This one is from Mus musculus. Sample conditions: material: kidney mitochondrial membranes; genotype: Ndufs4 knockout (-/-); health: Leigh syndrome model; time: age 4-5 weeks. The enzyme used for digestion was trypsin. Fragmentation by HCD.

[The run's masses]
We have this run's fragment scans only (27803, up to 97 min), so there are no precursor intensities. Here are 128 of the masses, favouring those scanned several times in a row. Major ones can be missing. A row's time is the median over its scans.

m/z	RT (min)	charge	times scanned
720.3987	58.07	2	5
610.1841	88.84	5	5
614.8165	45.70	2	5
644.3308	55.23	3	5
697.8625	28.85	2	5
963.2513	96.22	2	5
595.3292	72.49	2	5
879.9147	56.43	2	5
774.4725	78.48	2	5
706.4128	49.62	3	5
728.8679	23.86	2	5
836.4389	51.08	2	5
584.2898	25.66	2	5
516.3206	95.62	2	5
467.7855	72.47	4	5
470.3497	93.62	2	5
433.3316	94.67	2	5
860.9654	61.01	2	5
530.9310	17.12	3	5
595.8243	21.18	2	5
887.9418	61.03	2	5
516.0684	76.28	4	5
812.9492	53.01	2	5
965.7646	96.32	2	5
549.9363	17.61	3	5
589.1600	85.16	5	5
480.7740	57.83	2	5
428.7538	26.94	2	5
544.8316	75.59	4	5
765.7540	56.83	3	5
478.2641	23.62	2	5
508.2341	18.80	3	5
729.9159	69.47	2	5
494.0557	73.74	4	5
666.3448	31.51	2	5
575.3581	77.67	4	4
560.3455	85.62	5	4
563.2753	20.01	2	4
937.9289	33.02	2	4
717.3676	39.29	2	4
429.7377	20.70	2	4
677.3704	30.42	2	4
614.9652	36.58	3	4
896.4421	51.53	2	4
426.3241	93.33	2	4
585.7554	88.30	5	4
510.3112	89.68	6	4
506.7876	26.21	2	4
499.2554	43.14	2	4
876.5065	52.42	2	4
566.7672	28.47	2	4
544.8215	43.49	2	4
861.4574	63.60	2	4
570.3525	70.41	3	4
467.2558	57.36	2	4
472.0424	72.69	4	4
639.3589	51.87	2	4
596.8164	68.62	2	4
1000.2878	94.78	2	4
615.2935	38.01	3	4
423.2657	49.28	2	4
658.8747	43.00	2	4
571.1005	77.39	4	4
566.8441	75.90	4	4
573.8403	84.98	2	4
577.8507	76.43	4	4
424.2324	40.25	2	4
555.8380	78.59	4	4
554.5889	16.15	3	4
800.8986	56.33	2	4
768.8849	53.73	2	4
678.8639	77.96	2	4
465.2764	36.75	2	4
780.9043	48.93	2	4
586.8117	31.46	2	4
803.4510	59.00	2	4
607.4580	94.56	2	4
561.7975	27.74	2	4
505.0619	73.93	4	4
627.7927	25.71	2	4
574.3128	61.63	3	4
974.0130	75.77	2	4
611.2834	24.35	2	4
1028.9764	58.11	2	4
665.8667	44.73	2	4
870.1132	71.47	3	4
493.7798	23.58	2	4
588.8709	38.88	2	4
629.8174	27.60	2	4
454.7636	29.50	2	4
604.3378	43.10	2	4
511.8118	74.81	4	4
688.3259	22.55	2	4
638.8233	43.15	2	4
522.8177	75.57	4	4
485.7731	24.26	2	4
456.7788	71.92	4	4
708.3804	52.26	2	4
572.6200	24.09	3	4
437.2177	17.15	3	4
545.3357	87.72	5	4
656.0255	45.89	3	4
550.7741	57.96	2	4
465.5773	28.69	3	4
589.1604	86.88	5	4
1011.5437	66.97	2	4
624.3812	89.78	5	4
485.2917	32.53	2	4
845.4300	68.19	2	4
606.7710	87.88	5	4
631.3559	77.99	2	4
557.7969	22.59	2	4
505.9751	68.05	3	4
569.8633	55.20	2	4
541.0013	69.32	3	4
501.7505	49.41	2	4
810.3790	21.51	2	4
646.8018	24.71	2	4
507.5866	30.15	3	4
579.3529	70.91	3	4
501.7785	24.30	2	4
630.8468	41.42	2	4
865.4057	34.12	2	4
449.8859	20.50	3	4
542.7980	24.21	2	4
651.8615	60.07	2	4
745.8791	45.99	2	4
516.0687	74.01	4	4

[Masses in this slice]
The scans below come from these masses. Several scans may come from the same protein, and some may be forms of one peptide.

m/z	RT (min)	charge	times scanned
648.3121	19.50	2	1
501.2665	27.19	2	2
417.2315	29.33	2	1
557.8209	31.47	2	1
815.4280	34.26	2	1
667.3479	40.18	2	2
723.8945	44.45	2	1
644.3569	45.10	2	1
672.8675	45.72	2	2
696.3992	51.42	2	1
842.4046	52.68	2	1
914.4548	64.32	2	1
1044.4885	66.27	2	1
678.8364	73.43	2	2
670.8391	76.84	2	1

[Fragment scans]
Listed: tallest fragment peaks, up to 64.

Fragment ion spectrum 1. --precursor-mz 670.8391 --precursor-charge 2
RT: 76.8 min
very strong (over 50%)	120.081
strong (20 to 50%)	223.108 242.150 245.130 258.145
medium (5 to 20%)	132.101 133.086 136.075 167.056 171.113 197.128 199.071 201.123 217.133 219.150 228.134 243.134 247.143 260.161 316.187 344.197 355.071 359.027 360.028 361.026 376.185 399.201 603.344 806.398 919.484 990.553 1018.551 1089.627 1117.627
Ranking:
1. SGLMYWPFVQL, probability 85%
From: Mpv17-like protein (Mpv17l, Q99MS3)
Peak identities:
imm(F): 120.081
y1: 132.101
imm(Y): 136.075
y2-H2O: 242.150
y2-NH3: 243.134
b3: 258.145
y2: 260.161
internal PFV: 344.197
y5: 603.344

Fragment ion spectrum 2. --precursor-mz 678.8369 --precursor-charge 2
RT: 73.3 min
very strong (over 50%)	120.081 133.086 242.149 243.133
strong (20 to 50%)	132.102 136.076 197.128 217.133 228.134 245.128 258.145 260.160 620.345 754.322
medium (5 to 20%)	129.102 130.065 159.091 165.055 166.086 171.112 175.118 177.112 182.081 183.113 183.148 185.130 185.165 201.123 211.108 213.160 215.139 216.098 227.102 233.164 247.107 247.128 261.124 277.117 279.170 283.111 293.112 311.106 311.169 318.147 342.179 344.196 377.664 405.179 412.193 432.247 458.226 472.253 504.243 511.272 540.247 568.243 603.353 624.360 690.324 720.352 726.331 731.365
Compared with scan 1, the neutral mass is about 16.00 Da heavier. Shared peaks include that scan's b3, y1, y2 and y5.
Ranking:
1. SGLM[+15.9949]YWPFVQL, probability 99%
From: Mpv17-like protein (Mpv17l, Q99MS3)
Peak identities:
imm(F): 120.081
y1: 132.102
imm(Y): 136.076
imm(W): 159.091
y2-H2O: 242.149
y2-NH3: 243.133
b3: 258.145
y2: 260.160
internal GLM[+15.9949]: 318.147
internal PFV: 344.196
b4: 405.179
internal PFVQ: 472.253
b5-CH4SO: 504.243
a5: 540.247
b5: 568.243
y5: 603.353
b6-CH4SO: 690.324
a6: 726.331
b6: 754.322

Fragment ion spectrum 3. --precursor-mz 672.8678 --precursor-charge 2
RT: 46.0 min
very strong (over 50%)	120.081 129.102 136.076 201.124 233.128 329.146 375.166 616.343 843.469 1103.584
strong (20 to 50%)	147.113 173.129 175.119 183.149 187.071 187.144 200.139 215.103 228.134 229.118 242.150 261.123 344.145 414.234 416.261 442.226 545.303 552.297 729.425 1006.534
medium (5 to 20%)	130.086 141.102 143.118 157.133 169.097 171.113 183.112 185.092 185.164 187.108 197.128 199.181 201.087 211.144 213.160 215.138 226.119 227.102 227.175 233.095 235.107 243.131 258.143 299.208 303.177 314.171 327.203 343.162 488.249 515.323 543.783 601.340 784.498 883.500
Ranking:
1. GALPYNLAELQR, probability 99%
From: Electrogenic aspartate/glutamate antiporter SLC25A12, mitochondrial (Slc25a12, Q8BH59)
Peak identities:
imm(Y): 136.076
y1: 175.119
b3: 242.150
y2: 303.177
internal LAE: 314.171
internal PYN: 375.166
y3: 416.261
internal LPYN: 488.249
y9-NH3++: 543.783
y4: 545.303
y9++: 552.297
y5: 616.343
y6: 729.425
y7: 843.469
y8: 1006.534
y9: 1103.584

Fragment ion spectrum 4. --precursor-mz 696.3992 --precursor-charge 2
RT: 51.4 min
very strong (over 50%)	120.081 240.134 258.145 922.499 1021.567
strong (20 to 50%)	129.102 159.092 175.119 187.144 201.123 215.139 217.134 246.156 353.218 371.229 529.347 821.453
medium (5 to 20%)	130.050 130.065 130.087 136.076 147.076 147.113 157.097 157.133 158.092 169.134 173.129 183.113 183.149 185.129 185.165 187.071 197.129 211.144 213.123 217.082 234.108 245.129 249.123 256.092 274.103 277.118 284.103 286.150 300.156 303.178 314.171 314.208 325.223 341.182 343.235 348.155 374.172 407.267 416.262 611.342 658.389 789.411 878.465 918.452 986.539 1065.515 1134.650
Ranking:
1. GVTLVTYELLQR, probability 99%
From: Electrogenic aspartate/glutamate antiporter SLC25A12, mitochondrial (Slc25a12, Q8BH59)
Peak identities:
a2: 129.102
imm(Y): 136.076
b2: 157.097
y1-NH3: 158.092
internal VT-CO: 173.129
y1: 175.119
internal VT-H2O: 183.113
internal TL-CO: 187.144
internal TL-H2O: 197.129
internal VT: 201.123
internal TL: 215.139
b3-H2O: 240.134
b3: 258.145
y2-NH3: 286.150
y2: 303.178
internal VTL: 314.208
a4: 343.235
b4-H2O: 353.218
b4: 371.229
y3: 416.262
y4: 529.347
y5: 658.389
y6: 821.453
y7: 922.499
y8: 1021.567
y9: 1134.650

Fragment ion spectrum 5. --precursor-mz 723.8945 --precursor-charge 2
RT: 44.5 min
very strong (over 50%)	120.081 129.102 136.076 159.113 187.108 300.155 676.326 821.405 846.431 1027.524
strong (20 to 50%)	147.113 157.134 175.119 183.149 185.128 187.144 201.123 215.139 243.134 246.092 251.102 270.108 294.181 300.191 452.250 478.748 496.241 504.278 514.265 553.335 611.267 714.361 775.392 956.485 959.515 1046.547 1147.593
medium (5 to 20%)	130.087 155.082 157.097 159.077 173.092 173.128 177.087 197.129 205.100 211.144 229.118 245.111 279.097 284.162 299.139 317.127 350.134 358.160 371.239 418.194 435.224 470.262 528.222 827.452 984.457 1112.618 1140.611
Ranking:
1. SVITSIAVGDESLR, probability 99%
From: Sodium-dependent phosphate transport protein 2A (Slc34a1, Q60825)
Peak identities:
a2: 159.113
y1: 175.119
b2: 187.108
b3: 300.191
b5-H2O: 470.262
y4: 504.278
y6: 676.326
y7: 775.392
y8: 846.431
y9: 959.515
y10: 1046.547
y11: 1147.593

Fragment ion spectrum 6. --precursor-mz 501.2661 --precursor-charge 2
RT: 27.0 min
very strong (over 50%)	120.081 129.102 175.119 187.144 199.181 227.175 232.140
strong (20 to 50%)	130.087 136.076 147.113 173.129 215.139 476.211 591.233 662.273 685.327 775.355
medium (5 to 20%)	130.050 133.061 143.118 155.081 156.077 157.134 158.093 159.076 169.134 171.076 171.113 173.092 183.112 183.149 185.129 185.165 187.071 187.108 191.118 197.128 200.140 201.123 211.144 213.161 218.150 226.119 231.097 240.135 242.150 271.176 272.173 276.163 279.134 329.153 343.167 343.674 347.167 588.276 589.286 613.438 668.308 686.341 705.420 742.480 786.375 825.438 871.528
Ranking:
1. LLLADEN[+0.9840]GR, probability 99%
From: Electrogenic aspartate/glutamate antiporter SLC25A12, mitochondrial (Slc25a12, Q8BH59)
Peak identities:
y1-NH3: 158.093
y1: 175.119
a2: 199.181
b2: 227.175
y2: 232.140
y3: 347.167
y4: 476.211
y5: 591.233
y6: 662.273
y7: 775.355

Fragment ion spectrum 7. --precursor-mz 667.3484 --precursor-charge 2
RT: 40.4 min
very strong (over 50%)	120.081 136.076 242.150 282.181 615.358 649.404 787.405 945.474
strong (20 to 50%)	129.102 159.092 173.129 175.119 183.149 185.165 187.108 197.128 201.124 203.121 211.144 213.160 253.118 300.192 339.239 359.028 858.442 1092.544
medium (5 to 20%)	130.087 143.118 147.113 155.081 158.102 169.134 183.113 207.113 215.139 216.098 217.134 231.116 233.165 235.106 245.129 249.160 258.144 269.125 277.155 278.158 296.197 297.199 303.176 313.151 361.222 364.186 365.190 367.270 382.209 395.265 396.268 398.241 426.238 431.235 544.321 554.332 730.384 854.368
Ranking:
1. AGLFSAGDALQQR, probability 99%
From: Mpv17-like protein (Mpv17l, Q99MS3)
Peak identities:
imm(F): 120.081
y1: 175.119
internal SAG: 216.098
b3: 242.150
y2: 303.176
y3: 431.235
y4: 544.321
y5: 615.358
y6: 730.384
y7: 787.405
y8: 858.442
y9: 945.474
y10: 1092.544

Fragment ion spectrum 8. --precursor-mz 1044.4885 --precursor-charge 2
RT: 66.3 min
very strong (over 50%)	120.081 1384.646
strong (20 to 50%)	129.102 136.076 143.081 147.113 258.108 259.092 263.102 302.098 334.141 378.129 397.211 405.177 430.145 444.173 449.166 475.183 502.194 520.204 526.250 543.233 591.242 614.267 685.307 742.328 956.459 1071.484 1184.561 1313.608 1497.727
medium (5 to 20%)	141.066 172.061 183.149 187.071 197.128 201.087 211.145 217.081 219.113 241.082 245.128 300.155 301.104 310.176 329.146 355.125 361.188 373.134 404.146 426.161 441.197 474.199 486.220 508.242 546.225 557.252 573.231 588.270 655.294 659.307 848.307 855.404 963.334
Ranking:
1. AAFDDAIAELDTLSEESYK, probability 99%
From: 14-3-3 protein epsilon (Ywhae, P62259)
Peak identities:
imm(F): 120.081
y1-H2O: 129.102
imm(Y): 136.076
b2: 143.081
y1: 147.113
internal DA: 187.071
internal AE: 201.087
internal DT: 217.081
internal AF: 219.113
internal EE-H2O: 241.082
internal EE: 259.092
internal FD: 263.102
internal DAI: 300.155
internal DDA: 302.098
y2: 310.176
internal AFD: 334.141
internal FDD: 378.129
y3: 397.211
b4: 405.177
internal AFDD: 449.166
b5-H2O: 502.194
y4-H2O: 508.242
b5: 520.204
y4: 526.250
b6-H2O: 573.231
b6: 591.242
y5: 655.294
y6: 742.328
y7: 855.404
y8: 956.459
y9: 1071.484
y10: 1184.561
y11: 1313.608
y12: 1384.646
y13: 1497.727

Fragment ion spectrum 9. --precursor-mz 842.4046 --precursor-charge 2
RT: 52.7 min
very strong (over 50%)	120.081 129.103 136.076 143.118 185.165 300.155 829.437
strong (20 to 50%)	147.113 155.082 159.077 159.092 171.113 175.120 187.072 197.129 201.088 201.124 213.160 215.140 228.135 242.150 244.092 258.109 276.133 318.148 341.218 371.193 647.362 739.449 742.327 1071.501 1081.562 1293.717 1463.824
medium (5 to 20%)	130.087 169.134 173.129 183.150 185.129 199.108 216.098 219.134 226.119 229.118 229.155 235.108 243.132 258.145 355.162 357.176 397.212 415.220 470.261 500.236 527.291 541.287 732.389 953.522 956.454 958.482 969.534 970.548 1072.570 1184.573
Against scan 8, this peptide measures about 404.17 Da lighter. Recurring here: that scan's y1, y3, y6, y8, y9 and y10. Moved by the same mass: that scan's b6 to 187.072 (b2 here).
Ranking:
1. DAIAELDTLSEESYK, probability 99%
From: 14-3-3 protein epsilon (Ywhae, P62259)
Peak identities:
y1-H2O: 129.103
y1-NH3: 130.087
imm(Y): 136.076
y1: 147.113
a2: 159.077
b2: 187.072
b3: 300.155
b4: 371.193
y3: 397.212
b5: 500.236
y6: 742.327
y8: 956.454
y9: 1071.501
y10: 1184.573

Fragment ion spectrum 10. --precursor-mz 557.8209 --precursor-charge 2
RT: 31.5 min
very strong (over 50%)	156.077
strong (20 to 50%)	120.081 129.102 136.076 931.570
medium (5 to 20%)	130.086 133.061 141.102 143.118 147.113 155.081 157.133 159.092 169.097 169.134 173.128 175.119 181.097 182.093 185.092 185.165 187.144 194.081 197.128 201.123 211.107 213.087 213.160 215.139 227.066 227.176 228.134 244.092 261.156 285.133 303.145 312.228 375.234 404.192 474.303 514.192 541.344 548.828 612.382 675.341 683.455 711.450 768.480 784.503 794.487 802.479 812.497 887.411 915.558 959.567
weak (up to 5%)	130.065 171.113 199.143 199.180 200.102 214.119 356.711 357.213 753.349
Ranking:
1. RVATLAVTFH, probability 99%
From: Mpv17-like protein (Mpv17l, Q99MS3)
Peak identities:
imm(F): 120.081
y1: 156.077
y2-H2O: 285.133
y2: 303.145
internal ATLA: 357.213
y3: 404.192
b5: 541.344
b6: 612.382
a7: 683.455
b7: 711.450
a8: 784.503
b8-H2O: 794.487
b8: 812.497
a9: 931.570
b9: 959.567

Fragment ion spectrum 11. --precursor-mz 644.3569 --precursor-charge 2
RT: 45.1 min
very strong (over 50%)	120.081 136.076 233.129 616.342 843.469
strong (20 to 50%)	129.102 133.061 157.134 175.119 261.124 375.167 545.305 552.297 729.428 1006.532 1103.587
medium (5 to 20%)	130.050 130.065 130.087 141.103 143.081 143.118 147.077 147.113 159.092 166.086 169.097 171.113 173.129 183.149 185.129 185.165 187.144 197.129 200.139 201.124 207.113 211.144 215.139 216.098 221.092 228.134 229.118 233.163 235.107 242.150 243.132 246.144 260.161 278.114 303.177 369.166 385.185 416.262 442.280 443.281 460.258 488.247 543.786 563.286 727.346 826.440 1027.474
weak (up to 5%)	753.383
Compared with scan 3, this peptide measures about 57.02 Da lighter. Shared peaks include that scan's y3, y4, y5, y6, y7, y8, y9 and y9++. Shifted by that mass: scan 3's b3 to 185.129 (b2 here).
Ranking:
1. ALPYNLAELQR, probability 99%
From: Electrogenic aspartate/glutamate antiporter SLC25A12, mitochondrial (Slc25a12, Q8BH59)
Peak identities:
imm(Y): 136.076
a2: 157.134
y1: 175.119
internal LP-CO: 183.149
b2: 185.129
internal NL-CO: 200.139
internal LP: 211.144
internal EL-CO: 215.139
internal NL: 228.134
internal PY-CO: 233.129
internal LQ: 242.150
internal EL: 243.132
internal PY: 261.124
internal YN: 278.114
y2: 303.177
internal PYN: 375.167
y3: 416.262
internal LPYN: 488.247
y9-NH3++: 543.786
y4: 545.305
y9++: 552.297
y5: 616.342
y6: 729.428
y7-NH3: 826.440
y7: 843.469
y8: 1006.532
y9: 1103.587

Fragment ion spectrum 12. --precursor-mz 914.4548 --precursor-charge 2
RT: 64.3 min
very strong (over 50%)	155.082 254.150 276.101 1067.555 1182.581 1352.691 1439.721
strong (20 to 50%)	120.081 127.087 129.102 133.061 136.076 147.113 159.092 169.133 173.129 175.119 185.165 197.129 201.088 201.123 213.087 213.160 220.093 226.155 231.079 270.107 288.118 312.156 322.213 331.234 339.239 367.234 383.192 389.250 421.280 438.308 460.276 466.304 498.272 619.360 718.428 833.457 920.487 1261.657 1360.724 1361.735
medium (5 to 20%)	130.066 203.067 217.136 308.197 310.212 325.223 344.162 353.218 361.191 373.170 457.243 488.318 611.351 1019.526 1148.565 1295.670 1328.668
Ranking:
1. SGMISGLDFSDVMVTIR, probability 99%
From: Electrogenic aspartate/glutamate antiporter SLC25A12, mitochondrial (Slc25a12, Q8BH59)
Peak identities:
imm(F): 120.081
y1: 175.119
b3: 276.101
internal SGLD: 373.170
y3: 389.250
y4: 488.318
y5: 619.360
y6: 718.428
y7: 833.457
y8: 920.487
y9: 1067.555
y10: 1182.581
y11: 1295.670
y12: 1352.691
y13: 1439.721

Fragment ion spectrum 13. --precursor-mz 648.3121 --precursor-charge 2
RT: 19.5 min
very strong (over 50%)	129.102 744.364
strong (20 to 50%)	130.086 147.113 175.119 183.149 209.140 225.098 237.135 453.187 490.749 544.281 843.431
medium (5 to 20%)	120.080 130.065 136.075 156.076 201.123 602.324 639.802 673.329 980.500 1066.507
Ranking:
1. WEHVAEPQGSR, probability 99%
From: Thiol S-methyltransferase TMT1B (Tmt1b, Q9DD20)
Peak identities:
y1: 175.119
internal HV-CO: 209.140
internal HV: 237.135
b3: 453.187
y9++: 490.749
y5: 544.281
precursor-NH3++: 639.802
y6: 673.329
y7: 744.364
y8: 843.431
y9: 980.500

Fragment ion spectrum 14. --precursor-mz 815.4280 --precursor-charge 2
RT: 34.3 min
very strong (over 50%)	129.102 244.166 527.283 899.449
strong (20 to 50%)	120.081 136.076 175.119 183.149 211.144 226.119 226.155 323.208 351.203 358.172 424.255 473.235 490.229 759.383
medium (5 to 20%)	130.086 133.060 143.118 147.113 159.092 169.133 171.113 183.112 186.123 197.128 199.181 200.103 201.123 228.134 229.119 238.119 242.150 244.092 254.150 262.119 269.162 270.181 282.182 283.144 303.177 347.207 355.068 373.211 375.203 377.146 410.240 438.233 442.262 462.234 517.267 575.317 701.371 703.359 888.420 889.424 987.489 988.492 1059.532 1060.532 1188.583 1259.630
Ranking:
1. IDFGGLKPSGSEPTPK, probability 90%
From: Electrogenic aspartate/glutamate antiporter SLC25A12, mitochondrial (Slc25a12, Q8BH59)
Peak identities:
imm(F): 120.081
y1-H2O: 129.102
y1-NH3: 130.086
y1: 147.113
a2: 201.123
y2-H2O: 226.155
internal GGL: 228.134
b2: 229.119
y2: 244.166
internal FGG: 262.119
b3-H2O: 358.172
internal FGGL: 375.203
internal DFGG: 377.146
y4-H2O: 424.255
y4: 442.262
a5: 462.234
b5: 490.229
y14++: 701.371
y9: 899.449
b11: 1059.532
b11 13C: 1060.532
b12: 1188.583

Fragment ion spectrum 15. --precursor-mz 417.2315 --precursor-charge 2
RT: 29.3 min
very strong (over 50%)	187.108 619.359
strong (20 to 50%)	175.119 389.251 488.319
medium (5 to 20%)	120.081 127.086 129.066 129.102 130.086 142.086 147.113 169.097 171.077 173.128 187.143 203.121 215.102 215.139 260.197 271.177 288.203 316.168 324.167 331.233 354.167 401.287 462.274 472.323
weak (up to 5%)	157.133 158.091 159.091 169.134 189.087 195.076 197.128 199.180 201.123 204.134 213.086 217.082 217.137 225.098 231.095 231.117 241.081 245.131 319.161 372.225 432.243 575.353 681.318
Relative to scan 12, the neutral mass is about 994.45 Da lighter. Recurring here: that scan's y1, y3, y4 and y5.
Ranking:
1. DVMVTIR, probability 99%
From: Electrogenic aspartate/glutamate antiporter SLC25A12, mitochondrial (Slc25a12, Q8BH59)
Peak identities:
y1-NH3: 158.091
internal VT-CO: 173.128
y1: 175.119
a2: 187.108
internal TI-CO: 187.143
internal TI-H2O: 197.128
internal VT: 201.123
internal VM-CO: 203.121
b2: 215.102
internal TI: 215.139
internal VM: 231.117
y2-NH3: 271.177
y2: 288.203
y3-NH3: 372.225
y3: 389.251
y4: 488.319
y5: 619.359

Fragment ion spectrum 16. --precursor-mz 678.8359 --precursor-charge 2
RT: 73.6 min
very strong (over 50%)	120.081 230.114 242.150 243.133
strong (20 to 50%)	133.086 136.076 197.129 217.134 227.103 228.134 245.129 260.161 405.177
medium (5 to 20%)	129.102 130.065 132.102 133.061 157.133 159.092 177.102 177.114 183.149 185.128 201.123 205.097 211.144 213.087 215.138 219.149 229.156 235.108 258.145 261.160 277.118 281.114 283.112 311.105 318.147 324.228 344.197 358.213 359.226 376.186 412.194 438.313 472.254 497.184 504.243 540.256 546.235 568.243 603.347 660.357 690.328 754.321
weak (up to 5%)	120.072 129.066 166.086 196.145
The same precursor as scan 2 and at about the same time. The peaks in common include that scan's b3, b4, b5, b6, y1, y2 and y5.
Ranking:
1. SGLM[+15.9949]YWPFVQL, probability 99%
From: Mpv17-like protein (Mpv17l, Q99MS3)
Peak identities:
imm(F): 120.081
y1: 132.102
imm(Y): 136.076
imm(W): 159.092
y2-H2O: 242.150
y2-NH3: 243.133
b3: 258.145
y2: 260.161
internal GLM[+15.9949]: 318.147
internal PFV: 344.197
y3: 359.226
b4: 405.177
internal PFVQ: 472.254
internal M[+15.9949]YW: 497.184
b5-CH4SO: 504.243
b5: 568.243
y5: 603.347
b6: 754.321

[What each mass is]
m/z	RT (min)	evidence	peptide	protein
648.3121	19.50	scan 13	WEHVAEPQGSR	Tmt1b
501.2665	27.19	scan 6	LLLADEN[+0.9840]GR	Slc25a12
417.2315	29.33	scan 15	DVMVTIR	Slc25a12
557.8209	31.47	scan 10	RVATLAVTFH	Mpv17l
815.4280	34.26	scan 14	IDFGGLKPSGSEPTPK	Slc25a12
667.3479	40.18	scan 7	AGLFSAGDALQQR	Mpv17l
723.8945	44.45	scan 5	SVITSIAVGDESLR	Slc34a1
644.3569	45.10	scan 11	ALPYNLAELQR	Slc25a12
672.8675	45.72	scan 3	GALPYNLAELQR	Slc25a12
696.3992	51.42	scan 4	GVTLVTYELLQR	Slc25a12
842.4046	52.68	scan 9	DAIAELDTLSEESYK	Ywhae
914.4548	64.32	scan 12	SGMISGLDFSDVMVTIR	Slc25a12
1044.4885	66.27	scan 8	AAFDDAIAELDTLSEESYK	Ywhae
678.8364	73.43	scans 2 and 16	SGLM[+15.9949]YWPFVQL	Mpv17l
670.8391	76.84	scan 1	SGLMYWPFVQL	Mpv17l

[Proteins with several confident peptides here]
- Scans 1, 2, 7, 10 and 16: 3 peptides of Mpv17-like protein (Mpv17l, Q99MS3). These scans cover residues 25-37, 50-59 and 128-138 of its 194 residues.
- Scans 3, 4, 6, 11, 12, 14 and 15: 7 peptides of Electrogenic aspartate/glutamate antiporter SLC25A12, mitochondrial (Slc25a12, Q8BH59). These scans cover residues 174-190, 298-309, 507-515, 592-603 and 607-622 of its 677 residues.
- Scans 8 and 9: 2 peptides of 14-3-3 protein epsilon (Ywhae, P62259). These scans cover residues 197-215 of its 255 residues.